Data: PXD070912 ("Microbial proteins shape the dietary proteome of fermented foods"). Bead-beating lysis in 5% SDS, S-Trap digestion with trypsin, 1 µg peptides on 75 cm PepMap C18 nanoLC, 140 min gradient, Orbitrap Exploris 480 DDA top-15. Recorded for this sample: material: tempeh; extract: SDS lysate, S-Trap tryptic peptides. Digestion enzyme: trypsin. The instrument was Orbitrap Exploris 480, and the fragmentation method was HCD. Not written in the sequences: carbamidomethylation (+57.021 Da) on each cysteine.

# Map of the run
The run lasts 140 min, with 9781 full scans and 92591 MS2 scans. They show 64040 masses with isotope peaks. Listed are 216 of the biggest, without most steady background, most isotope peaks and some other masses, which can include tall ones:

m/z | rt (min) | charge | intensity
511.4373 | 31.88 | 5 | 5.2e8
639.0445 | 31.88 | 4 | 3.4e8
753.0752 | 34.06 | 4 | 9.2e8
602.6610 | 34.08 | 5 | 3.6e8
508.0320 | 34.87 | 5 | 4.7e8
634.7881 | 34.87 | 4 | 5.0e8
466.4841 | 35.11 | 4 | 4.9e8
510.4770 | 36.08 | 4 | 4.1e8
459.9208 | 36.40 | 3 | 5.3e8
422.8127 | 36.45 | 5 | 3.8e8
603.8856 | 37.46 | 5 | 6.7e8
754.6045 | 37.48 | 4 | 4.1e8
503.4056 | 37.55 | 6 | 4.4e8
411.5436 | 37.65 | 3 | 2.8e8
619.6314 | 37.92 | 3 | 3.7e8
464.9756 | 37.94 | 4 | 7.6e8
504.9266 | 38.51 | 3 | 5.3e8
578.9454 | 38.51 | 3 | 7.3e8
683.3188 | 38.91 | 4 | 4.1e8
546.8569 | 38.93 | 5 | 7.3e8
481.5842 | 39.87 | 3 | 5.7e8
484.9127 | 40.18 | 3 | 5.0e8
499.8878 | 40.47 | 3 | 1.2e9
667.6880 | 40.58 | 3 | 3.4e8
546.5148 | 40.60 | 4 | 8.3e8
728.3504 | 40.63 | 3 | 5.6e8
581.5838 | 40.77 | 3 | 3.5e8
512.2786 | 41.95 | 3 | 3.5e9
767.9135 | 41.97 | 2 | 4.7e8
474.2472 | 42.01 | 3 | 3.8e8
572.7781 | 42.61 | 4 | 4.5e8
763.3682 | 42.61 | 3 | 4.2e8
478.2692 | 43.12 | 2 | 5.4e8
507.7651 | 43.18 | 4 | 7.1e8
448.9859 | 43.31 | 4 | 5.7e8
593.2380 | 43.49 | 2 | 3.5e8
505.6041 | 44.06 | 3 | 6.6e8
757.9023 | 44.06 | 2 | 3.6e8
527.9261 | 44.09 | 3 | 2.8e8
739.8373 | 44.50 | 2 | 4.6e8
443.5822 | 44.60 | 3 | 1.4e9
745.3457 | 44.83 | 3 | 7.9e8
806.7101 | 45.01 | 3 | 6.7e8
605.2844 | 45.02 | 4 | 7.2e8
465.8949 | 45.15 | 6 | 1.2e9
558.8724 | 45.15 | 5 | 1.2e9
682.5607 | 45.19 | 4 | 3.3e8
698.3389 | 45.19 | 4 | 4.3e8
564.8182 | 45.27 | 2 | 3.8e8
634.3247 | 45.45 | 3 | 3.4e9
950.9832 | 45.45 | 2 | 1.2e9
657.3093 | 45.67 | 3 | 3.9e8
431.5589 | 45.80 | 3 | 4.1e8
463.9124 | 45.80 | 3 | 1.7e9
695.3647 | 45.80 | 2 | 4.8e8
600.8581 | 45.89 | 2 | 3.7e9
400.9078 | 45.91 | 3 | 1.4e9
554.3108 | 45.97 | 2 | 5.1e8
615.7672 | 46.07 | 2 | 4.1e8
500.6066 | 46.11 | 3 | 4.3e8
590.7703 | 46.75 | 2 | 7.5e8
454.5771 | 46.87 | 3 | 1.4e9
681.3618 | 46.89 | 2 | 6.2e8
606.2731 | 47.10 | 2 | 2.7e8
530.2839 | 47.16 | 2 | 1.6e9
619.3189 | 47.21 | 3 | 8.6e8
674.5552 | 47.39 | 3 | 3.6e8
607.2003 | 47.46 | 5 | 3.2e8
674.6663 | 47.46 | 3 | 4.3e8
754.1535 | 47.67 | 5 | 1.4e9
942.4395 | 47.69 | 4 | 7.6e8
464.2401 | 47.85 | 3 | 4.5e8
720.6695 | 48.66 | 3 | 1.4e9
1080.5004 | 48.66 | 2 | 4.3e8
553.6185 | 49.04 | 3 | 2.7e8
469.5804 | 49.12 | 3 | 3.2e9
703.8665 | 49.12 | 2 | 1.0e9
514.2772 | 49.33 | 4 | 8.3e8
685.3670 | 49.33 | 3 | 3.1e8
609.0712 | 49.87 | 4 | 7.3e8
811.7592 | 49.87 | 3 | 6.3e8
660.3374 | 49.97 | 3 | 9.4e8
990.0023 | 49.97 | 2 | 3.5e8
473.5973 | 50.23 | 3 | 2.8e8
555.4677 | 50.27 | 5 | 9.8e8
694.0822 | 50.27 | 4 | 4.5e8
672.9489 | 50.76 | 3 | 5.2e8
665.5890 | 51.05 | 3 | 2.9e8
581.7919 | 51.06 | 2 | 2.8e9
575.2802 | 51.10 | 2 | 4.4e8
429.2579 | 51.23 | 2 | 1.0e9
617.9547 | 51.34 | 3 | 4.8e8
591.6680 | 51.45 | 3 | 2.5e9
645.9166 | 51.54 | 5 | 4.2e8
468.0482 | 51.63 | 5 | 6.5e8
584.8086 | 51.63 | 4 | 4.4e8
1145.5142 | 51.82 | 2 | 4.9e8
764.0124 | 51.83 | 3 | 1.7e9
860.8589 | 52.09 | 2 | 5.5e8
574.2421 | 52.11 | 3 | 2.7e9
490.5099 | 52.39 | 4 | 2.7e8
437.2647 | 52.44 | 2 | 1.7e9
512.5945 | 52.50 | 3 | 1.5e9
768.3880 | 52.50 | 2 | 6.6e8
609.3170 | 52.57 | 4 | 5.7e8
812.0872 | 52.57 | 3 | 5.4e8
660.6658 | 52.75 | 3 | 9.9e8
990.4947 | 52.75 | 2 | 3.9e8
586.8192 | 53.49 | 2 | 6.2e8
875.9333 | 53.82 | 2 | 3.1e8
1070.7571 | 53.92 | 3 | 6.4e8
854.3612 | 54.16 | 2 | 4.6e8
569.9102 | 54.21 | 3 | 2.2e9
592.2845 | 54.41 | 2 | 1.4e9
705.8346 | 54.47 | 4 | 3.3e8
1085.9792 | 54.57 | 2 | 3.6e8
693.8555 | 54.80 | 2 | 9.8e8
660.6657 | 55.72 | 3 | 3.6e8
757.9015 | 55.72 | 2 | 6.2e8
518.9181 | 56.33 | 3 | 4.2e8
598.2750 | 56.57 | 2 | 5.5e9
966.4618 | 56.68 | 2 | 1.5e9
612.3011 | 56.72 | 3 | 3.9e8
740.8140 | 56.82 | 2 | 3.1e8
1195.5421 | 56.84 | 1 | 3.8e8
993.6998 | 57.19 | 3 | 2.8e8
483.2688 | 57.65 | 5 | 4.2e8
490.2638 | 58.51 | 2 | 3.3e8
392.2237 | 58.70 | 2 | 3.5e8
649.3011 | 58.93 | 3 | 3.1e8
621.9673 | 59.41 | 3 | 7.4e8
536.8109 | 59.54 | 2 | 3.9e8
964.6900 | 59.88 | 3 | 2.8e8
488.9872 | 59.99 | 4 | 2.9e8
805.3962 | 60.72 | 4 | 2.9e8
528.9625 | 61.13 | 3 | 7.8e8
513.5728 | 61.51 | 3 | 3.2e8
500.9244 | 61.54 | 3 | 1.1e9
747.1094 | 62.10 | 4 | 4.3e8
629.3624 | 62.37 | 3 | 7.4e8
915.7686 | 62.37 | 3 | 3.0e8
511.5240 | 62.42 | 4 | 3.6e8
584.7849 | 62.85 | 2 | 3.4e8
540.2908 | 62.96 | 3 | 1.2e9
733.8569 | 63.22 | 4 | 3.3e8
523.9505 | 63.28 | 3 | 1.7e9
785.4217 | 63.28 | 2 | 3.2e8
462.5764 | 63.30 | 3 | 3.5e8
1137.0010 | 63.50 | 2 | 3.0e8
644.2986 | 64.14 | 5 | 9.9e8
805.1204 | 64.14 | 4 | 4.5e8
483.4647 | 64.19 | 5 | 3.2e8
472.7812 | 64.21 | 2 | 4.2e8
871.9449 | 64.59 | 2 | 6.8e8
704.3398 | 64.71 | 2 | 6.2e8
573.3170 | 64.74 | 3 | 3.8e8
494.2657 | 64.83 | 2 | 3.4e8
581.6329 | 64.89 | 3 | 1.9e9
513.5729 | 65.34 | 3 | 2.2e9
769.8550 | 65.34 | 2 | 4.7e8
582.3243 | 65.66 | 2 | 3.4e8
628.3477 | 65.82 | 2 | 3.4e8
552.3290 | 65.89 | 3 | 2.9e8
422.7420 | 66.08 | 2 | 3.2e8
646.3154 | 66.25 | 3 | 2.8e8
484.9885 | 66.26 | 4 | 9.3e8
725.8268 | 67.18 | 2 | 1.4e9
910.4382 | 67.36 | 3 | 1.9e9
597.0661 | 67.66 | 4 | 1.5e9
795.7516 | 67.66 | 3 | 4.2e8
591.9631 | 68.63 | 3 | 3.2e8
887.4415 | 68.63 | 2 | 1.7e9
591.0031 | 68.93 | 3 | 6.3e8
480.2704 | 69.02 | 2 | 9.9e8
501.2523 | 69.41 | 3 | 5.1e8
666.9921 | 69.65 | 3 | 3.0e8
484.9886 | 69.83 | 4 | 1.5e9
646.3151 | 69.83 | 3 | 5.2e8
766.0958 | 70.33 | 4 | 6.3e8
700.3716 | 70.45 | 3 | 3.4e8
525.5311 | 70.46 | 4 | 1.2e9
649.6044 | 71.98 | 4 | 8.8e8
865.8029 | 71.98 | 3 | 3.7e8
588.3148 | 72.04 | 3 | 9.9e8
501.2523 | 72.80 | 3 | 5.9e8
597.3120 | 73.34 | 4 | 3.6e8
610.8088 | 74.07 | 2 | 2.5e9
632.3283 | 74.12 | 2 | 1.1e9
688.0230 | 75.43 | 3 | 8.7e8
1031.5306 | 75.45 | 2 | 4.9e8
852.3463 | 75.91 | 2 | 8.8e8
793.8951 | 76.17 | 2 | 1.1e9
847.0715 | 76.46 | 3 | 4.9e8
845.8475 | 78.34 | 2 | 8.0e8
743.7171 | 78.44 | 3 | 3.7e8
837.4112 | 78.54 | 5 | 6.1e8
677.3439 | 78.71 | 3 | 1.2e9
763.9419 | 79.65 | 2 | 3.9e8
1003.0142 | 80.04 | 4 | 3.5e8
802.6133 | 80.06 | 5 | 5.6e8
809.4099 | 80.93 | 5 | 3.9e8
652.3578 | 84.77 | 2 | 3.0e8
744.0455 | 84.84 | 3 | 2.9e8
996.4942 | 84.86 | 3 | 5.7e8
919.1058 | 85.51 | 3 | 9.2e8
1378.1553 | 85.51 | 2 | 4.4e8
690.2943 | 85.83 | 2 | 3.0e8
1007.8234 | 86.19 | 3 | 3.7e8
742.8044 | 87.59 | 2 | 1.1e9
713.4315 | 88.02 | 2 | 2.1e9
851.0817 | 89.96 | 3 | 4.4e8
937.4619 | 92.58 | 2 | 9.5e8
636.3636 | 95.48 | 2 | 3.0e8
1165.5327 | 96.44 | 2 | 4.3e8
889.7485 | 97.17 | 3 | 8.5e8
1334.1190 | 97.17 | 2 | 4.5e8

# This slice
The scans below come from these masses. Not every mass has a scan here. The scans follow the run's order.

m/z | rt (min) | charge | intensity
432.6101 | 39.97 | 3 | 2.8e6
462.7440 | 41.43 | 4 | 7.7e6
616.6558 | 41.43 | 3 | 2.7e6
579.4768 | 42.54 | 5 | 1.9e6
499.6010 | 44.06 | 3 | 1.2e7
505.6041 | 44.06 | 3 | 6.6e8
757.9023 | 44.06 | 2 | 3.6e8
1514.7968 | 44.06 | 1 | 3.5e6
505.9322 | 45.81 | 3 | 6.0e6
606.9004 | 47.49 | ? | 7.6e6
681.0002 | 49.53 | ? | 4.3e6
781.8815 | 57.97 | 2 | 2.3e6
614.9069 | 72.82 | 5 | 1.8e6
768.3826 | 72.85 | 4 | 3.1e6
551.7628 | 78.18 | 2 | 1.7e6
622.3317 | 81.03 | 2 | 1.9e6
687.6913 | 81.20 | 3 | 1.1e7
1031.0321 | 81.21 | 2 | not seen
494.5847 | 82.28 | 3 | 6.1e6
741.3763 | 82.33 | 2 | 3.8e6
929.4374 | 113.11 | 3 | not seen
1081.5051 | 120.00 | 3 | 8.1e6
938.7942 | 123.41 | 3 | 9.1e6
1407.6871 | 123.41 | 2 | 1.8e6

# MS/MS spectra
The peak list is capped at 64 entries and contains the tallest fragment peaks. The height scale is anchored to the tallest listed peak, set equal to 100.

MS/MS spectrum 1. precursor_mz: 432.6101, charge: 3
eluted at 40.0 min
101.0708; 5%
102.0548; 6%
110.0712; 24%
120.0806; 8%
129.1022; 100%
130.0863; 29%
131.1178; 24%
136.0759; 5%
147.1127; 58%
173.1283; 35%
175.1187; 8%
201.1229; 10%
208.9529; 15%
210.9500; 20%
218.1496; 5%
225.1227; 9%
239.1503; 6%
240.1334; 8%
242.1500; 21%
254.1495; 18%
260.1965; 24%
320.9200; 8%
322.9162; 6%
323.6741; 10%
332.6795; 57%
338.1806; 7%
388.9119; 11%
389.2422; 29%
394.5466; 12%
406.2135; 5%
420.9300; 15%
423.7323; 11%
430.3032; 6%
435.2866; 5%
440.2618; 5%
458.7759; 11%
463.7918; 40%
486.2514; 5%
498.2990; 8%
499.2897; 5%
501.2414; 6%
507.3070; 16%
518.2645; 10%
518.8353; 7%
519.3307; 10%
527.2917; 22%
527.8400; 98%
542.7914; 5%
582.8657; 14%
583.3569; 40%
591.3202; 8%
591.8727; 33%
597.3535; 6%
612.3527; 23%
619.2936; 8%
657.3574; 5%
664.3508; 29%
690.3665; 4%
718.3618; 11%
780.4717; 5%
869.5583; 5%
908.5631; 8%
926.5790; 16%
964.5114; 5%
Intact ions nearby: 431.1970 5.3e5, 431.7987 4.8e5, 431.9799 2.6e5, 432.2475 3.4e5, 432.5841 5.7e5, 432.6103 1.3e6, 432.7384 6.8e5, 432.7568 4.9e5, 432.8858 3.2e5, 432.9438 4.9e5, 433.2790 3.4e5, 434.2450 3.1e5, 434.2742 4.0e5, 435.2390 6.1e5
Top candidate: IQKGPVRGISLK 95%
What each peak is: 101.0708 -> Q immonium, 129.1022 -> y(1)-H2O, 130.0863 -> y(1)-NH3, 147.1127 -> y(1), 173.1283 -> int IS-CO, 201.1229 -> int IS, 225.1227 -> b(2)-NH3, 242.1500 -> b(2), 254.1495 -> b(5)-NH3++, 260.1965 -> y(2), 435.2866 -> y(8)++, 463.7918 -> y(9)++, 518.8353 -> y(10)-H2O++, 519.3307 -> y(10)-NH3++, 527.8400 -> y(10)++, 582.8657 -> y(11)-H2O++, 583.3569 -> y(11)-NH3++, 591.8727 -> y(11)++, 869.5583 -> y(8), 908.5631 -> y(9)-H2O, 926.5790 -> y(9)

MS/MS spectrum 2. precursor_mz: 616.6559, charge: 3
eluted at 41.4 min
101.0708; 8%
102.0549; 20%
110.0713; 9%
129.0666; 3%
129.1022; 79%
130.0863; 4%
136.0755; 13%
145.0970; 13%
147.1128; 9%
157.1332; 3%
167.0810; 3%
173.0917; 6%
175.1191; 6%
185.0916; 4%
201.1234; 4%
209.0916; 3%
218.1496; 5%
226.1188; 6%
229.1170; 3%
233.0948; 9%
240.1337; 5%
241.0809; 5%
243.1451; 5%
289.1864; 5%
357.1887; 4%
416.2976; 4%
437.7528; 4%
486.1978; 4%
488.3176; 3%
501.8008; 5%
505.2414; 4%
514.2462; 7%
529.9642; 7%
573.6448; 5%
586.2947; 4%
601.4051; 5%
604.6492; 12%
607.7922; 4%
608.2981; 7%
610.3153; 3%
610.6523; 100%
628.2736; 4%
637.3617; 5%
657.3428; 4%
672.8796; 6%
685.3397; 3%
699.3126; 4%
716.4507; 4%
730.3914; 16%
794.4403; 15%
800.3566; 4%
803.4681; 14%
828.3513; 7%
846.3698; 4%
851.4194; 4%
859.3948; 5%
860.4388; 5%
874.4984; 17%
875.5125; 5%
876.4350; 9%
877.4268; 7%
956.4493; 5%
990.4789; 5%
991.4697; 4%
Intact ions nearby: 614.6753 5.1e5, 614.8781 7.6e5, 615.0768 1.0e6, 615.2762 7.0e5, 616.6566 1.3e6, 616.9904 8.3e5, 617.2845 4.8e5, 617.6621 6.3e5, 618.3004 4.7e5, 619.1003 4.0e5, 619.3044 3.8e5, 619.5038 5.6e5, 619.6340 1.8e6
Top candidate: EMKDAAAEKASDIAKAAK 99%
What each peak is: 102.0549 -> a(1), 129.1022 -> y(1)-H2O, 130.0863 -> y(1)-NH3, 145.0970 -> y(3)++, 147.1128 -> y(1), 201.1234 -> y(2)-NH3, 218.1496 -> y(2), 229.1170 -> int DI, 233.0948 -> a(2), 289.1864 -> y(3), 437.7528 -> y(9)++, 486.1978 -> b(4)-H2O, 488.3176 -> y(5), 501.8008 -> y(10)++, 514.2462 -> b(10)-H2O++, 529.9642 -> y(16)+++, 573.6448 -> y(17)+++, 601.4051 -> y(6), 610.6523 -> p-H2O+++, 628.2736 -> b(6)-H2O, 637.3617 -> y(13)++, 672.8796 -> y(14)++, 699.3126 -> b(7)-H2O, 730.3914 -> y(15)++, 794.4403 -> y(16)++, 803.4681 -> y(8), 828.3513 -> b(8)-H2O, 846.3698 -> b(8), 851.4194 -> b(17)++, 874.4984 -> y(9), 956.4493 -> b(9)-H2O

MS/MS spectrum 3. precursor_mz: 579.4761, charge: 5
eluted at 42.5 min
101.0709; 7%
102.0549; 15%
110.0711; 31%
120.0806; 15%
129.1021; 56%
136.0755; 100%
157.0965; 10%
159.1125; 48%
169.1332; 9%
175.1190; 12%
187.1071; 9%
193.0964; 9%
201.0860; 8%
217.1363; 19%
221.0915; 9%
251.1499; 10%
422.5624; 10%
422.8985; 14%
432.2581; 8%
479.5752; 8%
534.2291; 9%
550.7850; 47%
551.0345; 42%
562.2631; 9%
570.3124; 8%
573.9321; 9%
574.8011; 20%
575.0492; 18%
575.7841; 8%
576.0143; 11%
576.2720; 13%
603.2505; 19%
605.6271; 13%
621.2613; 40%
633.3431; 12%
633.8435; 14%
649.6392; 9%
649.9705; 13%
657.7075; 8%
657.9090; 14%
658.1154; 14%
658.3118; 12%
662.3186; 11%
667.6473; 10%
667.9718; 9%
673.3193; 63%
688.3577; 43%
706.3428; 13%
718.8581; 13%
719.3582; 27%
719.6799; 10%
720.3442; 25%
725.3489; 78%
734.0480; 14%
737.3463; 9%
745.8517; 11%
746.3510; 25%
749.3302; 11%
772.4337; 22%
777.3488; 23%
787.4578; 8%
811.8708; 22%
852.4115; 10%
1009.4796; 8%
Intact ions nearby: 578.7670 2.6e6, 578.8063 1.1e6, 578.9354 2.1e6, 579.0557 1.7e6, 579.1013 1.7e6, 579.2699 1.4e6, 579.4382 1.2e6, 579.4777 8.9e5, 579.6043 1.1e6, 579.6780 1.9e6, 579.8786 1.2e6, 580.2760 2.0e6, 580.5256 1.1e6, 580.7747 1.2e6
Top candidate: DRDFSVGVADQHQQEEHQLDQQKR 90%
What each peak is: 101.0709 -> Q immonium, 102.0549 -> E immonium, 110.0711 -> H immonium, 120.0806 -> F immonium, 175.1190 -> y(1), 534.2291 -> b(4), 603.2505 -> b(5)-H2O, 621.2613 -> b(5), 649.6392 -> y(15)+++, 649.9705 -> y(15)+++ isotope, 673.3193 -> y(16)+++, 706.3428 -> y(17)+++, 725.3489 -> y(18)+++, 777.3488 -> b(7), 852.4115 -> y(13)++, 1009.4796 -> y(16)++

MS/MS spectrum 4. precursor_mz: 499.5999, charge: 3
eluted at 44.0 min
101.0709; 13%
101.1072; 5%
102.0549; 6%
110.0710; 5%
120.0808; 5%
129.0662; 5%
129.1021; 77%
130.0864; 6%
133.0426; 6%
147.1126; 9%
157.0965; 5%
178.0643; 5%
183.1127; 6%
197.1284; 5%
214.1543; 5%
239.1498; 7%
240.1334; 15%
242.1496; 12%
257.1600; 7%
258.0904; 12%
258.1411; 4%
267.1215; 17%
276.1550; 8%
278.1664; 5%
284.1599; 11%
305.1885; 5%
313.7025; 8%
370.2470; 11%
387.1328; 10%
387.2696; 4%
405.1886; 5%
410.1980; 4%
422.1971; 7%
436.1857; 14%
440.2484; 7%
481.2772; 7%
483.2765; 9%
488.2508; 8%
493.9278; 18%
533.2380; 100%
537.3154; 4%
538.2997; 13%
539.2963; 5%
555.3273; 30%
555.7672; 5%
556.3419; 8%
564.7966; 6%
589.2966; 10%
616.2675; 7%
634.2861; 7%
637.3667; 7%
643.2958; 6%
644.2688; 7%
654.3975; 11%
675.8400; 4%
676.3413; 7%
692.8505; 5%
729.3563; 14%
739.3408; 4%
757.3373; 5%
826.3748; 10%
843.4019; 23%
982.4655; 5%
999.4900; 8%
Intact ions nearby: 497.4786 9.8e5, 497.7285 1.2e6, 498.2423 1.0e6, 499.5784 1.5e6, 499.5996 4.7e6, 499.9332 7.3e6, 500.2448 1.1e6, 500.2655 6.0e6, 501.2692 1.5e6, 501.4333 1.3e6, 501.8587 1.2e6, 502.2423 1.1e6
Top candidate: KQLQGVNLT(-h2o)PCEK 80%
What each peak is: 101.0709 -> Q immonium, 101.1072 -> a(1), 102.0549 -> E immonium, 120.0808 -> b(2)-H2O++, 129.1021 -> y(1)-H2O, 130.0864 -> y(1)-NH3, 133.0426 -> C(cam) immonium, 147.1126 -> y(1), 157.0965 -> int GV, 197.1284 -> int LT(-h2o), 214.1543 -> int QL-CO, 239.1498 -> b(2)-H2O, 240.1334 -> b(2)-NH3, 242.1496 -> int QL, 257.1600 -> b(2), 258.0904 -> int PC, 258.1411 -> y(2)-H2O, 267.1215 -> y(4)++, 276.1550 -> y(2), 278.1664 -> b(5)++, 370.2470 -> b(3), 387.1328 -> int PCE, 422.1971 -> y(7)++, 436.1857 -> y(3), 481.2772 -> b(4)-NH3, 493.9278 -> p-NH3+++, 533.2380 -> y(4), 537.3154 -> b(5)-H2O, 538.2997 -> b(5)-NH3, 555.3273 -> b(5), 555.7672 -> y(10)-NH3++, 616.2675 -> y(5), 637.3667 -> b(6)-NH3, 654.3975 -> b(6), 675.8400 -> b(12)++, 676.3413 -> y(12)-NH3++, 729.3563 -> y(6), 826.3748 -> y(7)-NH3, 843.4019 -> y(7), 982.4655 -> y(9)-NH3, 999.4900 -> y(9)

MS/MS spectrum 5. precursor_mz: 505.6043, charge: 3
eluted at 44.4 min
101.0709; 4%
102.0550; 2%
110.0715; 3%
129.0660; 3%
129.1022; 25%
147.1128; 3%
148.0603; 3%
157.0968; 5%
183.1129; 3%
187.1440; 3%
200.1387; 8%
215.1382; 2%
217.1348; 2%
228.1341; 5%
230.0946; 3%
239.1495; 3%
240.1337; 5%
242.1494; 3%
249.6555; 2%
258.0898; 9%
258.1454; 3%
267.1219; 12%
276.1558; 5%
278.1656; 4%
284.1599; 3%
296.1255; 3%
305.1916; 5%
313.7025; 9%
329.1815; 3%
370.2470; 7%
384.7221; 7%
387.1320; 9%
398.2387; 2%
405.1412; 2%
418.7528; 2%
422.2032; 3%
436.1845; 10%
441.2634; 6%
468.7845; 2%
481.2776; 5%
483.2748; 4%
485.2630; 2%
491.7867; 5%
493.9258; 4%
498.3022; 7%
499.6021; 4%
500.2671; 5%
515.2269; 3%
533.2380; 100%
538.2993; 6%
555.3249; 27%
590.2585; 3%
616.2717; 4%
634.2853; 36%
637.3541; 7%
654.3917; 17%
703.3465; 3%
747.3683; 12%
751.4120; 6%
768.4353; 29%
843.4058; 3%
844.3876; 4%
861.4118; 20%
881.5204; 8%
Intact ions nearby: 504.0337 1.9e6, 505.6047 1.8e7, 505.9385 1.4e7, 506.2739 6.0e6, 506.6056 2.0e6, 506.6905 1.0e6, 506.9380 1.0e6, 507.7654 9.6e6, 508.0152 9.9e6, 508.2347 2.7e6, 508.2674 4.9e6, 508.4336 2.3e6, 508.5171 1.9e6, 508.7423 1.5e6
Top candidate: KQLQGVNLTPCEK 99%
What each peak is: 101.0709 -> Q immonium, 102.0550 -> E immonium, 129.1022 -> y(1)-H2O, 147.1128 -> y(1), 157.0968 -> int GV, 187.1440 -> int LT-CO, 200.1387 -> int NL-CO, 215.1382 -> int LT, 228.1341 -> int NL, 230.0946 -> int PC-CO, 239.1495 -> b(2)-H2O, 240.1337 -> b(2)-NH3, 242.1494 -> int QL, 249.6555 -> b(4)++, 258.0898 -> int PC, 258.1454 -> y(2)-H2O, 267.1219 -> y(4)++, 276.1558 -> y(2), 278.1656 -> b(5)++, 329.1815 -> int NLT, 370.2470 -> b(3), 384.7221 -> b(7)++, 387.1320 -> int PCE, 398.2387 -> int LQGV, 422.2032 -> y(7)-H2O++, 436.1845 -> y(3), 441.2634 -> b(8)++, 481.2776 -> b(4)-NH3, 483.2748 -> b(9)-NH3++, 491.7867 -> b(9)++, 498.3022 -> b(4), 499.6021 -> p-H2O+++, 515.2269 -> y(4)-H2O, 533.2380 -> y(4), 538.2993 -> b(5)-NH3, 555.3249 -> b(5), 616.2717 -> y(5)-H2O, 634.2853 -> y(5), 654.3917 -> b(6), 747.3683 -> y(6), 751.4120 -> b(7)-NH3, 768.4353 -> b(7), 843.4058 -> y(7)-H2O, 844.3876 -> y(7)-NH3, 861.4118 -> y(7), 881.5204 -> b(8)

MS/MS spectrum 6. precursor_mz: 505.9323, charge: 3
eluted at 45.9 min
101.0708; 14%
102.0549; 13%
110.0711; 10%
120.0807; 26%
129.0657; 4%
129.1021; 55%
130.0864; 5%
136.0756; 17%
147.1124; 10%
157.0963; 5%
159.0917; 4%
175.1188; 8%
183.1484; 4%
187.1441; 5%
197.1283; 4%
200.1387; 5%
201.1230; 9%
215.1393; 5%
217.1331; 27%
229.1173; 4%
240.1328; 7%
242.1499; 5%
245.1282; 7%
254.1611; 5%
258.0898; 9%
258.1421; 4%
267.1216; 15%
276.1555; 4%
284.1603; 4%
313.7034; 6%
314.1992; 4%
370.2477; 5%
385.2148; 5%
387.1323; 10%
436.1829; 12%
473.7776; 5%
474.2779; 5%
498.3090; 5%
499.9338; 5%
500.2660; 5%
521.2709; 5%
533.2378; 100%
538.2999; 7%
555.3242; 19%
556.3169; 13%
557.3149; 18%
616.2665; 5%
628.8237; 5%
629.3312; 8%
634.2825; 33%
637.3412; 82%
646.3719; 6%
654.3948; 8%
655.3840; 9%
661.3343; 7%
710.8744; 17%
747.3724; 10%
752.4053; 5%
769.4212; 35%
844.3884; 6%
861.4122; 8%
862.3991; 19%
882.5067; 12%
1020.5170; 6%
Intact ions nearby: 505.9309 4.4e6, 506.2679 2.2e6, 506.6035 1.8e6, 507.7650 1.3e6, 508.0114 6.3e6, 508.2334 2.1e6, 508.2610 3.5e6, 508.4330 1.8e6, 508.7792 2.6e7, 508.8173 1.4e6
Relative to scan 5, the neutral mass is about 0.98 Da heavier. Recurring here: that scan's b(6), y(1), y(2), y(3), y(4), y(4)++, y(5) and y(6). Shifted by that mass, divided by the ion's charge: scan 5's b(7) to 769.4212, b(7)++ to 385.2148, b(8) to 882.5067, y(7) to 862.3991.
Top candidate: KQLQGVN(deam)LTPCEK 98%
What each peak is: 101.0708 -> Q immonium, 102.0549 -> E immonium, 120.0807 -> b(2)-H2O++, 129.1021 -> y(1)-H2O, 130.0864 -> y(1)-NH3, 147.1124 -> y(1), 157.0963 -> int GV, 187.1441 -> int LT-CO, 197.1283 -> int LT-H2O, 201.1230 -> int N(deam)L-CO, 215.1393 -> int LT, 229.1173 -> int N(deam)L, 240.1328 -> b(2)-NH3, 242.1499 -> int QL, 258.0898 -> int PC, 258.1421 -> y(2)-H2O, 267.1216 -> y(4)++, 276.1555 -> y(2), 370.2477 -> b(3), 385.2148 -> b(7)++, 387.1323 -> int PCE, 436.1829 -> y(3), 498.3090 -> b(4), 499.9338 -> p-H2O+++, 500.2660 -> p-NH3+++, 533.2378 -> y(4), 538.2999 -> b(5)-NH3, 555.3242 -> b(5), 616.2665 -> y(5)-H2O, 634.2825 -> y(5), 654.3948 -> b(6), 747.3724 -> y(6), 752.4053 -> b(7)-NH3, 769.4212 -> b(7), 844.3884 -> y(7)-H2O, 862.3991 -> y(7), 882.5067 -> b(8)

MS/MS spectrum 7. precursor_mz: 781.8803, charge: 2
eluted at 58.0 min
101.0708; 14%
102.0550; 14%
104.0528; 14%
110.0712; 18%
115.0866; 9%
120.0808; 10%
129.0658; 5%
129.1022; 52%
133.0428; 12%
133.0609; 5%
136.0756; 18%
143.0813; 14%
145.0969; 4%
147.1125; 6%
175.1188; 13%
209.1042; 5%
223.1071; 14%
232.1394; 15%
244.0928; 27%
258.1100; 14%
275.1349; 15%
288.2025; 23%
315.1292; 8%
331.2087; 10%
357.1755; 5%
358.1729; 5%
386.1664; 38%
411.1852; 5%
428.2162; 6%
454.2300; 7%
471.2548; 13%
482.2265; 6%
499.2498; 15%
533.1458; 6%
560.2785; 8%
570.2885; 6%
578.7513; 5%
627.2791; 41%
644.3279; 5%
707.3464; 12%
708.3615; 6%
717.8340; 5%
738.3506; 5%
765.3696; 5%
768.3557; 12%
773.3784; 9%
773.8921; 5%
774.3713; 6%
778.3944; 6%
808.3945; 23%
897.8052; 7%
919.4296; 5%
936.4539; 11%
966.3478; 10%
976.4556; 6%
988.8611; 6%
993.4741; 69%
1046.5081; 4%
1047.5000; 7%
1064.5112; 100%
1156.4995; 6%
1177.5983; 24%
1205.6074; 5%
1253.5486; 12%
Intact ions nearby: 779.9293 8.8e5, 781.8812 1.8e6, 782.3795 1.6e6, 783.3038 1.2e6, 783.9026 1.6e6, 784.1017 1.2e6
Top candidate: AADQIAGQTFNDVGR 99%
What each peak is: 101.0708 -> Q immonium, 115.0866 -> a(2), 120.0808 -> F immonium, 129.0658 -> int AG, 143.0813 -> b(2), 175.1188 -> y(1), 232.1394 -> y(2), 244.0928 -> int DQ, 258.1100 -> b(3), 315.1292 -> int ADQ, 331.2087 -> y(3), 357.1755 -> int DQI, 358.1729 -> a(4), 386.1664 -> b(4), 428.2162 -> int ADQI, 471.2548 -> a(5), 482.2265 -> b(5)-NH3, 499.2498 -> b(5), 560.2785 -> y(5), 570.2885 -> b(6), 644.3279 -> y(12)-H2O++, 707.3464 -> y(6), 808.3945 -> y(7), 919.4296 -> y(8)-NH3, 936.4539 -> y(8), 976.4556 -> y(9)-NH3, 993.4741 -> y(9), 1046.5081 -> y(10)-H2O, 1064.5112 -> y(10), 1177.5983 -> y(11)

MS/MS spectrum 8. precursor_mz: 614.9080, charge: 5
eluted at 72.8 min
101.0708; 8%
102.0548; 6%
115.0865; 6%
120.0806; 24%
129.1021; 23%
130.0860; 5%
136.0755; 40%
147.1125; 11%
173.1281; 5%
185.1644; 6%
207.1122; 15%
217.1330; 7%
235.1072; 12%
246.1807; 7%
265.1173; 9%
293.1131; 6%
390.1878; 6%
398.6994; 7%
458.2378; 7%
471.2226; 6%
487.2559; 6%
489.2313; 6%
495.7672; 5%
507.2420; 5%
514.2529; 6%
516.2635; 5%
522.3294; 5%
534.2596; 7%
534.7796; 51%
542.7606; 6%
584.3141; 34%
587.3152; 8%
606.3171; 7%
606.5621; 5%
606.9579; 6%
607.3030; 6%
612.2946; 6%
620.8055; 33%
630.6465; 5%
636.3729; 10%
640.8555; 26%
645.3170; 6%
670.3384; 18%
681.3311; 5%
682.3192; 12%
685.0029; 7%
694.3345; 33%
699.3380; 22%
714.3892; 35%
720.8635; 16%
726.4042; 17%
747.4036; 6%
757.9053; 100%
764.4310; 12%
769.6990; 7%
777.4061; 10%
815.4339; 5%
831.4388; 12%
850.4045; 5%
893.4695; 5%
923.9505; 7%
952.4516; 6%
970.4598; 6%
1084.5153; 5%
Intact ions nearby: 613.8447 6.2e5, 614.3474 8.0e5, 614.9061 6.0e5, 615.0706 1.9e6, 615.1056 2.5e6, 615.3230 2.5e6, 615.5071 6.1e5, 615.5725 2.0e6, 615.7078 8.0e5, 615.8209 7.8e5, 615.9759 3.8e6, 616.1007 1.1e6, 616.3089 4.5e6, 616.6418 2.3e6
Top candidate: YAAGVKDMLDRHFKGEDFPEQNYIVK 90%
What each peak is: 101.0708 -> Q immonium, 102.0548 -> E immonium, 120.0806 -> F immonium, 129.1021 -> y(1)-H2O, 130.0860 -> y(1)-NH3, 136.0755 -> Y immonium, 147.1125 -> y(1), 207.1122 -> a(2), 235.1072 -> b(2), 246.1807 -> y(2), 487.2559 -> y(8)-NH3++, 495.7672 -> y(8)++, 522.3294 -> y(4), 636.3729 -> y(5), 645.3170 -> b(17)+++, 670.3384 -> b(12)-H2O++, 682.3192 -> y(11)-H2O++, 694.3345 -> b(18)+++, 747.4036 -> y(6)-NH3, 764.4310 -> y(6), 769.6990 -> b(20)+++, 850.4045 -> b(22)+++, 893.4695 -> y(7)

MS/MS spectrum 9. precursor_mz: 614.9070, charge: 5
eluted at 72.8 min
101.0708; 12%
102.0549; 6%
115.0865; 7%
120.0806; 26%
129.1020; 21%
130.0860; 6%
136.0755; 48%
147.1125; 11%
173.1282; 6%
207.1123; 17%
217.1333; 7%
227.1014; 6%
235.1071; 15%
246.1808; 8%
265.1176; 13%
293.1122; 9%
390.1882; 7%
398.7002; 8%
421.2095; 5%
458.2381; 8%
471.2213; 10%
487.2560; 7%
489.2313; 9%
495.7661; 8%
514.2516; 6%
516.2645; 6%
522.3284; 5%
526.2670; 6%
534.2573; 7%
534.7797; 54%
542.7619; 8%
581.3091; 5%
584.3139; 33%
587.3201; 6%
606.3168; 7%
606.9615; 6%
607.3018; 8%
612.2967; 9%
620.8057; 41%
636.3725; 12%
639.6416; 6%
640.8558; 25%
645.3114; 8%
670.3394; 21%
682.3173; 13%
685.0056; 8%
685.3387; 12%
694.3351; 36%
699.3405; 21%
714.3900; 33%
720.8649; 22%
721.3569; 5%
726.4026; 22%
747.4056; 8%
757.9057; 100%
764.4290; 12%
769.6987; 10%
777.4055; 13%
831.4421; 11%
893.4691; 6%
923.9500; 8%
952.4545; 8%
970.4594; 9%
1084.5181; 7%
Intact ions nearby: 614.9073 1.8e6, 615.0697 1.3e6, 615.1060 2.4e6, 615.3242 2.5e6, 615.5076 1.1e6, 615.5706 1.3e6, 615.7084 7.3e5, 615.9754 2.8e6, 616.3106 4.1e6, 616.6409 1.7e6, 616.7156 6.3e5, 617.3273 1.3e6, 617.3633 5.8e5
Same precursor as scan 8 and at about the same time. Shared peaks include that scan's b(20)+++, y(1), y(2), y(4), y(5), y(6), y(7) and y(8)++.
Top candidate: YAAGVKDMLDRHFKGEDFPEQNYIVK 90%
What each peak is: 101.0708 -> Q immonium, 102.0549 -> E immonium, 120.0806 -> F immonium, 129.1020 -> y(1)-H2O, 130.0860 -> y(1)-NH3, 136.0755 -> Y immonium, 147.1125 -> y(1), 207.1123 -> a(2), 235.1071 -> b(2), 246.1808 -> y(2), 487.2560 -> y(8)-NH3++, 495.7661 -> y(8)++, 522.3284 -> y(4), 636.3725 -> y(5), 645.3114 -> b(17)+++, 694.3351 -> b(18)+++, 747.4056 -> y(6)-NH3, 764.4290 -> y(6), 769.6987 -> b(20)+++, 893.4691 -> y(7)

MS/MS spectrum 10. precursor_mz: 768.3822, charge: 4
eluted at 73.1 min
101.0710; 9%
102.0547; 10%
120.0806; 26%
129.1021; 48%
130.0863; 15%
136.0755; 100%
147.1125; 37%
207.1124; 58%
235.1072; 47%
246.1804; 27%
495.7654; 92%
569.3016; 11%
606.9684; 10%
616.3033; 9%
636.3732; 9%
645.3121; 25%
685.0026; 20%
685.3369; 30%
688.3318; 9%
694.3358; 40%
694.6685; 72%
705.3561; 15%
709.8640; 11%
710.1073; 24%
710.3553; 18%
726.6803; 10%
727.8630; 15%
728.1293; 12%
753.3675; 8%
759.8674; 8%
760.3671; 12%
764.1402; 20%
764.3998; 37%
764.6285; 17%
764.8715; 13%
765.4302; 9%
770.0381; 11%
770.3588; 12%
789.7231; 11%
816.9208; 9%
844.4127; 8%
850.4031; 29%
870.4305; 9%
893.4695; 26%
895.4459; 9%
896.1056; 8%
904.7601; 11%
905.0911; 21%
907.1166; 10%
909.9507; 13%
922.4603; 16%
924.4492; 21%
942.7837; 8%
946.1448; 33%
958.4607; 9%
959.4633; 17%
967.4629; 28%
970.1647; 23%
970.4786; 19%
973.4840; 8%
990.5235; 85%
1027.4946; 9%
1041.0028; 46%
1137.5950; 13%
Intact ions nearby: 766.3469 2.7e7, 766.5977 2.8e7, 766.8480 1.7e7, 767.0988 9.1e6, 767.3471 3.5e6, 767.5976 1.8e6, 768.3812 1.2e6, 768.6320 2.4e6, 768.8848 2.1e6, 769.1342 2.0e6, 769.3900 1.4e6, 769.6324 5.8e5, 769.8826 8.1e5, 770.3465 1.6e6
The same neutral mass as scan 9, in a different charge state and at about the same time. The peaks in common include scan 9's b(2), b(17)+++, b(18)+++, y(1), y(2), y(5), y(7) and y(8)++.
Top candidate: YAAGVKDMLDRHFKGEDFPEQNYIVK 99%
What each peak is: 101.0710 -> Q immonium, 102.0547 -> E immonium, 120.0806 -> F immonium, 129.1021 -> y(1)-H2O, 130.0863 -> y(1)-NH3, 136.0755 -> Y immonium, 147.1125 -> y(1), 207.1124 -> a(2), 235.1072 -> b(2), 246.1804 -> y(2), 495.7654 -> y(8)++, 569.3016 -> y(9)++, 606.9684 -> b(16)+++, 636.3732 -> y(5), 645.3121 -> b(17)+++, 688.3318 -> b(7)-NH3, 694.3358 -> b(18)+++, 694.6685 -> b(18)+++ isotope, 705.3561 -> b(7), 726.6803 -> b(19)+++, 816.9208 -> b(14)++, 850.4031 -> b(22)+++, 870.4305 -> y(21)+++, 893.4695 -> y(7), 904.7601 -> b(23)+++, 905.0911 -> b(23)+++ isotope, 909.9507 -> b(16)++, 922.4603 -> y(23)+++, 946.1448 -> y(24)+++, 958.4607 -> b(17)-H2O++, 967.4629 -> b(17)++, 990.5235 -> y(8), 1041.0028 -> b(18)++, 1137.5950 -> y(9)

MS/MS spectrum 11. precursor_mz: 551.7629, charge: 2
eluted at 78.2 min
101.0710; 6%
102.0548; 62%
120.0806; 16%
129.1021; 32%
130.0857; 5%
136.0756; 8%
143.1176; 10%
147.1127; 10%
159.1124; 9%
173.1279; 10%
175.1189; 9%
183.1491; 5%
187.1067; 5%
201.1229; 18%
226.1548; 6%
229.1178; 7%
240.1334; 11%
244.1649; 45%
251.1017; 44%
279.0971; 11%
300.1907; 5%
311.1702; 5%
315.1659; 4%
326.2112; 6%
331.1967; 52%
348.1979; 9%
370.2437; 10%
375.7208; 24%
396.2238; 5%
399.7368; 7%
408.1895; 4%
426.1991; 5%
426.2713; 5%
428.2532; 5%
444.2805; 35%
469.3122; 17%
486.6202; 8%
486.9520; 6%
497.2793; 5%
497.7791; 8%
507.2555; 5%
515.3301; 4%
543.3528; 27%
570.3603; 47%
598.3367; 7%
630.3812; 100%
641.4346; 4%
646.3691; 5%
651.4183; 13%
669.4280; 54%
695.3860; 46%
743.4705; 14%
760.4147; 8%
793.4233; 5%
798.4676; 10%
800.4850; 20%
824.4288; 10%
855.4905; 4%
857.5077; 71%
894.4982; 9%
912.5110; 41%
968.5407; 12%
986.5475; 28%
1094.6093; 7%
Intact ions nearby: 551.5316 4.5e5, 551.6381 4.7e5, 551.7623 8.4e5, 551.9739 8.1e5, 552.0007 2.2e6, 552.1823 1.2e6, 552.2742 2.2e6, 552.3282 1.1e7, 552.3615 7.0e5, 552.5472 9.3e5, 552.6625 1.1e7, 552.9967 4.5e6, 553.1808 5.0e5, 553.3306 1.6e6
Top candidate: DYEPFYLR 60%
What each peak is: 102.0548 -> E immonium, 120.0806 -> F immonium, 136.0756 -> Y immonium, 175.1189 -> y(1), 251.1017 -> a(2), 279.0971 -> b(2), 348.1979 -> y(5)++, 598.3367 -> y(4), 695.3860 -> y(5), 824.4288 -> y(6)

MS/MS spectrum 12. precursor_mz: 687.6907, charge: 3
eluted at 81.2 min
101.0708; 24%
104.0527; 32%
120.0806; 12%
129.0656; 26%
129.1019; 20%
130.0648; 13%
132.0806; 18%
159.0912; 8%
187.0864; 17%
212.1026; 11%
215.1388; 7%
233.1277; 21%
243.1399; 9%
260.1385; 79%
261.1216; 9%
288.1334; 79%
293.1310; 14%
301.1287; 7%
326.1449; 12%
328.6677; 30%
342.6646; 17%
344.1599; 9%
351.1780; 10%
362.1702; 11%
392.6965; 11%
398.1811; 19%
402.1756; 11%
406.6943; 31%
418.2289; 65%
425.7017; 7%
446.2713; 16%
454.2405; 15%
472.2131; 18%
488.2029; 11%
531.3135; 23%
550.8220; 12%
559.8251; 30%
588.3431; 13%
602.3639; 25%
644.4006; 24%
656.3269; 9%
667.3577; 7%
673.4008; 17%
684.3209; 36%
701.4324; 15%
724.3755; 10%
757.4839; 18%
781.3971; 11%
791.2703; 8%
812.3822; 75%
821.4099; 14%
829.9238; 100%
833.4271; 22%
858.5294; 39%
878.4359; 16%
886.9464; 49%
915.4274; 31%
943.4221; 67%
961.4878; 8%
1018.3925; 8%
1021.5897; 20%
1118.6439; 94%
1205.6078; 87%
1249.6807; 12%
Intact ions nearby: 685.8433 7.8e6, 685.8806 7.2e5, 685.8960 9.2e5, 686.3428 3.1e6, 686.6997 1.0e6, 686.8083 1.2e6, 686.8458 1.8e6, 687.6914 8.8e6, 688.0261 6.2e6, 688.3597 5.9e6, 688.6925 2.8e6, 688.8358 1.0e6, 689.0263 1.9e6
Top candidate: NRCGPVQMPYTLLLPSSK 99%
What each peak is: 101.0708 -> Q immonium, 104.0527 -> M immonium, 129.1019 -> y(1)-H2O, 215.1388 -> int TL, 233.1277 -> int PY-CO, 261.1216 -> int PY, 293.1310 -> b(5)++, 342.6646 -> b(6)++, 344.1599 -> int PYT-H2O, 362.1702 -> int PYT, 398.1811 -> b(7)-NH3++, 406.6943 -> b(7)++, 418.2289 -> y(4), 472.2131 -> b(8)++, 488.2029 -> b(4), 531.3135 -> y(5), 550.8220 -> y(10)-H2O++, 559.8251 -> y(10)++, 644.4006 -> y(6), 656.3269 -> a(6), 684.3209 -> b(6), 757.4839 -> y(7), 812.3822 -> b(7), 858.5294 -> y(8), 915.4274 -> a(8), 943.4221 -> b(8), 1021.5897 -> y(9), 1118.6439 -> y(10), 1249.6807 -> y(11)

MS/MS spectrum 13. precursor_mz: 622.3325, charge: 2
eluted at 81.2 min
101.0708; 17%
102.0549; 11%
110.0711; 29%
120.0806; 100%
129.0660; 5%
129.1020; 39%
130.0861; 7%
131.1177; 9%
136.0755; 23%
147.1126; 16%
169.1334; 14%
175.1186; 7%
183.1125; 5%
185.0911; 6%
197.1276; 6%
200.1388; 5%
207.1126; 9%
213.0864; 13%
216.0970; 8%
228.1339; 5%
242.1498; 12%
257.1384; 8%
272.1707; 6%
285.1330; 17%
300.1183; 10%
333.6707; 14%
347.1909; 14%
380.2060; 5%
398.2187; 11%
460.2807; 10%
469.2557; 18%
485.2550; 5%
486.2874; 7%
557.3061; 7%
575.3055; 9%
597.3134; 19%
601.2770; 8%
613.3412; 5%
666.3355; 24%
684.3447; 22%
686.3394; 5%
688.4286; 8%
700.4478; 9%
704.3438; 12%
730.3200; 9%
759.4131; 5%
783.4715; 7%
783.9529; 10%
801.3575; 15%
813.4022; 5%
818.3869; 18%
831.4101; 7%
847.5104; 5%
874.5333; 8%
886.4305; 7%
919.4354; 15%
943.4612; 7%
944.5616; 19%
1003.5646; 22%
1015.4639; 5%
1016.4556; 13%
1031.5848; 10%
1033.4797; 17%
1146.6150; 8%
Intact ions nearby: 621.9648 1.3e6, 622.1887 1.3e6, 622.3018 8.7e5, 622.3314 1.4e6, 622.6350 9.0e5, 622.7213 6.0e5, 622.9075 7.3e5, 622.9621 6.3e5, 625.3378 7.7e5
Top candidate: PDSPFTTIIPR 85%
What each peak is: 120.0806 -> F immonium, 175.1186 -> y(1), 185.0911 -> a(2), 213.0864 -> b(2), 272.1707 -> y(2), 300.1183 -> b(3), 847.5104 -> y(7), 944.5616 -> y(8), 1031.5848 -> y(9), 1146.6150 -> y(10)

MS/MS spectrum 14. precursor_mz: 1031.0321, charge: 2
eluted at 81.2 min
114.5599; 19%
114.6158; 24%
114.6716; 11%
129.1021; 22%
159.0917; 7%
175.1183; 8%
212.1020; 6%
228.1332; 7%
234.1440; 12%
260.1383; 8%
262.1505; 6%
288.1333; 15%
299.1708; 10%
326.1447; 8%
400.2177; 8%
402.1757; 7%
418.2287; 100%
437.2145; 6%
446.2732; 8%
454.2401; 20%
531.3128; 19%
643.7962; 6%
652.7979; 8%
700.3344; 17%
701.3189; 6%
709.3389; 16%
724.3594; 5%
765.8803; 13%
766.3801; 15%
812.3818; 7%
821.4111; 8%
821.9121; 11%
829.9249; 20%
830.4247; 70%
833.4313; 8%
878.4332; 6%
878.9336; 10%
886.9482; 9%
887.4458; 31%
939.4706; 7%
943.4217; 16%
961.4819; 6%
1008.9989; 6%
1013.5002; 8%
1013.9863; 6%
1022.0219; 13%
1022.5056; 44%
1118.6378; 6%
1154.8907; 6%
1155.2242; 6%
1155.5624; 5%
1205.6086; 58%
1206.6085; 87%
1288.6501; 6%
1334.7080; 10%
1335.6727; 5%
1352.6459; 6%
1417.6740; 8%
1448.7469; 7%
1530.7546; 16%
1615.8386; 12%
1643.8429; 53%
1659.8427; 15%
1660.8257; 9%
The same neutral mass as scan 12, in a different charge state and at about the same time. The peaks in common include scan 12's b(7), b(8), y(4), y(5) and y(10).
Top candidate: NRCGPVQMPYTLLLPSSK 90%
What each peak is: 129.1021 -> y(1)-H2O, 234.1440 -> y(2), 400.2177 -> y(4)-H2O, 418.2287 -> y(4), 531.3128 -> y(5), 643.7962 -> b(11)-H2O++, 652.7979 -> b(11)++, 700.3344 -> b(12)-H2O++, 709.3389 -> b(12)++, 765.8803 -> b(13)++, 766.3801 -> b(13)++ isotope, 812.3818 -> b(7), 886.9482 -> y(16)-H2O++, 887.4458 -> y(16)-NH3++, 943.4217 -> b(8), 1022.0219 -> p-H2O++, 1118.6378 -> y(10), 1417.6740 -> b(12), 1530.7546 -> b(13), 1615.8386 -> a(14), 1643.8429 -> b(14)

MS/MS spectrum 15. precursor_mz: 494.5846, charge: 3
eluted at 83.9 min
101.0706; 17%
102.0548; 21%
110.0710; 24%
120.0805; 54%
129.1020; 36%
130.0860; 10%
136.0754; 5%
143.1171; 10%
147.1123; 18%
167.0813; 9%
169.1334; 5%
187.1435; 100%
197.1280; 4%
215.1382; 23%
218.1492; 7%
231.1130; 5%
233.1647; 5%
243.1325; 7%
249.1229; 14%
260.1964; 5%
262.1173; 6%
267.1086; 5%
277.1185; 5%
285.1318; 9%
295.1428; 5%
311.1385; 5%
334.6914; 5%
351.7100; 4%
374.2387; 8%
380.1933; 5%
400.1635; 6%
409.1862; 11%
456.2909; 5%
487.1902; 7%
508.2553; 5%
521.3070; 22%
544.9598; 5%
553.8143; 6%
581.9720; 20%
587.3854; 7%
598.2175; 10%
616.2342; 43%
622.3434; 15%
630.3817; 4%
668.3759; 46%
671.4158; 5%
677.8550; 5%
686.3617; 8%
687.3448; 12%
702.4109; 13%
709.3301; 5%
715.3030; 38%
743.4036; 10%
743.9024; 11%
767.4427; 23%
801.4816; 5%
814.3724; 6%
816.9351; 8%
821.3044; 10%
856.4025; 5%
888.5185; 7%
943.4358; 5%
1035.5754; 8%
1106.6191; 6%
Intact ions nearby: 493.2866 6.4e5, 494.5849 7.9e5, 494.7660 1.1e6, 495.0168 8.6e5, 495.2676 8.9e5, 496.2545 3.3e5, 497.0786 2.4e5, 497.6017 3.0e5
Top candidate: HFDSEVVFFNIK 99%
What each peak is: 102.0548 -> E immonium, 110.0710 -> H immonium, 120.0805 -> F immonium, 129.1020 -> y(1)-H2O, 130.0860 -> y(1)-NH3, 147.1123 -> y(1), 260.1964 -> y(2), 262.1173 -> int FN, 285.1318 -> b(2), 295.1428 -> int FF, 334.6914 -> y(5)++, 374.2387 -> y(3), 400.1635 -> b(3), 409.1862 -> int FFN, 487.1902 -> b(4), 508.2553 -> int VFFN, 521.3070 -> y(4), 616.2342 -> b(5), 668.3759 -> y(5), 715.3030 -> b(6), 767.4427 -> y(6), 814.3724 -> b(7), 943.4358 -> b(8)-H2O

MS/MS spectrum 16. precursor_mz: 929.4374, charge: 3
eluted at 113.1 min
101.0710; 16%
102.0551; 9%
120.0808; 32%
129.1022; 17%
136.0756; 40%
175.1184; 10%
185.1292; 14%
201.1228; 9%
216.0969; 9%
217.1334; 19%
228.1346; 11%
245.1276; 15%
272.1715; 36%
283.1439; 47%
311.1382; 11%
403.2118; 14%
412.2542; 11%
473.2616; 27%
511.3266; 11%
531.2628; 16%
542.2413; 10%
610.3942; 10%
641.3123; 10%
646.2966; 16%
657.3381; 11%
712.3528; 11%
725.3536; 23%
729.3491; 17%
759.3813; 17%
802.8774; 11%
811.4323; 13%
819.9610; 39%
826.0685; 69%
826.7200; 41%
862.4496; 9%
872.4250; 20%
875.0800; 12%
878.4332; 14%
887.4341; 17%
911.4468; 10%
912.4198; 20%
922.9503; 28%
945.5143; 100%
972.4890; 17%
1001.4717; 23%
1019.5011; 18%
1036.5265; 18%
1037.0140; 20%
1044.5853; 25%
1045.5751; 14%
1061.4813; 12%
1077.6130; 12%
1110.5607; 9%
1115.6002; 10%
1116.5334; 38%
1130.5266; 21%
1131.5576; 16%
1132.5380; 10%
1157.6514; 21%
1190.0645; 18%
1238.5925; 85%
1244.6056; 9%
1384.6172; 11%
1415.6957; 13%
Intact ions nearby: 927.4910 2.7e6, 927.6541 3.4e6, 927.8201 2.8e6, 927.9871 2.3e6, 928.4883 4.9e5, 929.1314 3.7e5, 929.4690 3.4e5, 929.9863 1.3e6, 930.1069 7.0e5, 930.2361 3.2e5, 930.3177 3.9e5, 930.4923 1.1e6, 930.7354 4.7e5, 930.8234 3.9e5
Top candidate: YFPFCQVASRDGPLEFFGFSTSAR 99%
What each peak is: 101.0710 -> Q immonium, 102.0551 -> E immonium, 120.0808 -> F immonium, 136.0756 -> Y immonium, 175.1184 -> y(1), 283.1439 -> a(2), 311.1382 -> b(2), 725.3536 -> y(7), 826.0685 -> y(22)+++, 872.4250 -> y(8), 875.0800 -> y(23)+++, 878.4332 -> y(16)-H2O++, 887.4341 -> y(16)++, 922.9503 -> y(17)++, 972.4890 -> y(18)++, 1001.4717 -> y(9)-H2O, 1019.5011 -> y(9), 1036.5265 -> y(19)++, 1116.5334 -> y(20)++, 1130.5266 -> y(10)-H2O, 1190.0645 -> y(21)++, 1238.5925 -> y(22)++, 1244.6056 -> y(11)-NH3, 1415.6957 -> y(13)

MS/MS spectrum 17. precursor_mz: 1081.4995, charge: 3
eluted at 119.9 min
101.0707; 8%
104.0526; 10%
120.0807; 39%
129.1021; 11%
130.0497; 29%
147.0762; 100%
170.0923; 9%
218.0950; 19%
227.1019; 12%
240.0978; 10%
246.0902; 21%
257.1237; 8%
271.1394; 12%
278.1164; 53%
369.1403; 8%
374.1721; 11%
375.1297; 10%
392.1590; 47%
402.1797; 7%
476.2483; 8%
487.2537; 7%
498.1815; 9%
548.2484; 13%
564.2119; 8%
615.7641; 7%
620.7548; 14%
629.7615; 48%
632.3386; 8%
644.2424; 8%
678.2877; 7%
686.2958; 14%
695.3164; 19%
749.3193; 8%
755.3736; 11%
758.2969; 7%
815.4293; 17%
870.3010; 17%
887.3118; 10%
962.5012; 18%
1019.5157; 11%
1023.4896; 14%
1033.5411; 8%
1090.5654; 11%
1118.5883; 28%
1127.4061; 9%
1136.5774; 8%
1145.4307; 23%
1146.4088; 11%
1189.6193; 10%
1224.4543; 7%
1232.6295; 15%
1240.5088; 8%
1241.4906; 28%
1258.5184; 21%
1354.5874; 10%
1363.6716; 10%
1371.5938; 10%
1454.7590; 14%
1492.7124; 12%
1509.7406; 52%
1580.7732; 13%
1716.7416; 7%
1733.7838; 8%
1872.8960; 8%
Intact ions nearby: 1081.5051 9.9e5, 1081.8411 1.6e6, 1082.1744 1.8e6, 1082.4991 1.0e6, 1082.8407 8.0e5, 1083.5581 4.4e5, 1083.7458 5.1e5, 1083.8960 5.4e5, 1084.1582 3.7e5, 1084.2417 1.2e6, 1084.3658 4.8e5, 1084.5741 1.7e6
Top candidate: QQEEENEGSNILSGFAPEFLKEAFGVNMQ 99%
What each peak is: 101.0707 -> a(1), 104.0526 -> M immonium, 120.0807 -> F immonium, 130.0497 -> y(1)-NH3, 147.0762 -> y(1), 218.0950 -> int NM-CO, 227.1019 -> int PE, 240.0978 -> b(2)-NH3, 246.0902 -> int NM, 257.1237 -> b(2), 271.1394 -> int GVN, 278.1164 -> y(2), 369.1403 -> b(3)-NH3, 374.1721 -> int PEF, 375.1297 -> y(3)-NH3, 392.1590 -> y(3), 402.1797 -> int GVNM, 476.2483 -> int KEAF, 487.2537 -> int PEFL, 498.1815 -> b(4)-NH3, 548.2484 -> y(5), 678.2877 -> y(6)-NH3, 695.3164 -> y(6), 755.3736 -> y(13)++, 758.2969 -> b(6), 870.3010 -> b(7)-NH3, 1023.4896 -> y(9), 1136.5774 -> y(10), 1145.4307 -> b(10), 1240.5088 -> b(11)-H2O, 1241.4906 -> b(11)-NH3, 1258.5184 -> b(11), 1371.5938 -> b(12), 1492.7124 -> y(13)-NH3, 1509.7406 -> y(13), 1580.7732 -> y(14), 1716.7416 -> b(16)-NH3

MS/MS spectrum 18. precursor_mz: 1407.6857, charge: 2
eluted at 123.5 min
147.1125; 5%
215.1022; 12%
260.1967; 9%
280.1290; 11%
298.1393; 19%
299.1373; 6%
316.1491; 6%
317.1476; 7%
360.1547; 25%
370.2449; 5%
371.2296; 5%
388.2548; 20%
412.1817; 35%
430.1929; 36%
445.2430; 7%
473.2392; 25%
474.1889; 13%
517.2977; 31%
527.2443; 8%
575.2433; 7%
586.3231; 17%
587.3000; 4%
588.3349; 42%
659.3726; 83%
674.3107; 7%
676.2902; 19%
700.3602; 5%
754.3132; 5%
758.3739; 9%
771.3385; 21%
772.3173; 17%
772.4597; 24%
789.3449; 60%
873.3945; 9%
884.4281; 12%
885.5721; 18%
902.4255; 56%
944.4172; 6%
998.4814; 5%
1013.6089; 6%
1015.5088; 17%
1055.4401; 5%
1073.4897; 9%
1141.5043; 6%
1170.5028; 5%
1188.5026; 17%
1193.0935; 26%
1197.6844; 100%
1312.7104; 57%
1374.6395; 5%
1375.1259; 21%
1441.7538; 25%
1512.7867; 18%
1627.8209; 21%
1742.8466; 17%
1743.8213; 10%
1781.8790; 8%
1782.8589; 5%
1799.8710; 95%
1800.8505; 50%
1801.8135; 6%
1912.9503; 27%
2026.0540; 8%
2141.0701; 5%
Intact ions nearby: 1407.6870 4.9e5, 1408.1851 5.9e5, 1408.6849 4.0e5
Top candidate: (ac)-ATTNPFDLLGDDAEDPSQLIAAEQLK 99%
What each peak is: 147.1125 -> y(1), 215.1022 -> b(2), 260.1967 -> y(2), 298.1393 -> b(3)-H2O, 299.1373 -> int TTN-H2O, 316.1491 -> b(3), 317.1476 -> int TTN, 360.1547 -> int PFD, 370.2449 -> y(3)-H2O, 371.2296 -> y(3)-NH3, 388.2548 -> y(3), 412.1817 -> b(4)-H2O, 430.1929 -> b(4), 473.2392 -> int PFDL, 517.2977 -> y(4), 527.2443 -> b(5), 586.3231 -> int PFDLL, 588.3349 -> y(5), 659.3726 -> y(6), 674.3107 -> b(6), 771.3385 -> b(7)-H2O, 772.3173 -> b(7)-NH3, 772.4597 -> y(7), 789.3449 -> b(7), 902.4255 -> b(8), 998.4814 -> b(9)-NH3, 1013.6089 -> y(9), 1015.5088 -> b(9), 1193.0935 -> y(22)++, 1197.6844 -> y(11), 1312.7104 -> y(12), 1441.7538 -> y(13), 1512.7867 -> y(14), 1627.8209 -> y(15), 1742.8466 -> y(16), 1799.8710 -> y(17), 1912.9503 -> y(18), 2141.0701 -> y(20)

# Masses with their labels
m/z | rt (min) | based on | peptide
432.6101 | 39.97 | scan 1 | IQKGPVRGISLK
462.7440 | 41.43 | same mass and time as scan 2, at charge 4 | EMKDAAAEKASDIAKAAK
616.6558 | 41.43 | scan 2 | EMKDAAAEKASDIAKAAK
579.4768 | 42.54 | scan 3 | DRDFSVGVADQHQQEEHQLDQQKR
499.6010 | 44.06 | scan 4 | KQLQGVNLT(-h2o)PCEK (uncertain)
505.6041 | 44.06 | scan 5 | KQLQGVNLTPCEK
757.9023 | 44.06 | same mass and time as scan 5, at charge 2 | KQLQGVNLTPCEK
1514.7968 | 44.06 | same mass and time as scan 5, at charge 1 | KQLQGVNLTPCEK
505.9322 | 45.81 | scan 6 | KQLQGVN(deam)LTPCEK
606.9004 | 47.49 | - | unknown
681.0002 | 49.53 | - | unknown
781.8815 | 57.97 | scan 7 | AADQIAGQTFNDVGR
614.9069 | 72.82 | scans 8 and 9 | YAAGVKDMLDRHFKGEDFPEQNYIVK
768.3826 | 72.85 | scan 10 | YAAGVKDMLDRHFKGEDFPEQNYIVK
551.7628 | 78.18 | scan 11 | DYEPFYLR (uncertain)
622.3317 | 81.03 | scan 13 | PDSPFTTIIPR
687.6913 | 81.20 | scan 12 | NRCGPVQMPYTLLLPSSK
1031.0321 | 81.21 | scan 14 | NRCGPVQMPYTLLLPSSK
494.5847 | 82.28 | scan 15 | HFDSEVVFFNIK
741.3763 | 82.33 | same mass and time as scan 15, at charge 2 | HFDSEVVFFNIK
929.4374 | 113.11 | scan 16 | YFPFCQVASRDGPLEFFGFSTSAR
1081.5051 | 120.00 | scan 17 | QQEEENEGSNILSGFAPEFLKEAFGVNMQ
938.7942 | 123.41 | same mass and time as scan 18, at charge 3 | (ac)-ATTNPFDLLGDDAEDPSQLIAAEQLK
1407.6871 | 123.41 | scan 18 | (ac)-ATTNPFDLLGDDAEDPSQLIAAEQLK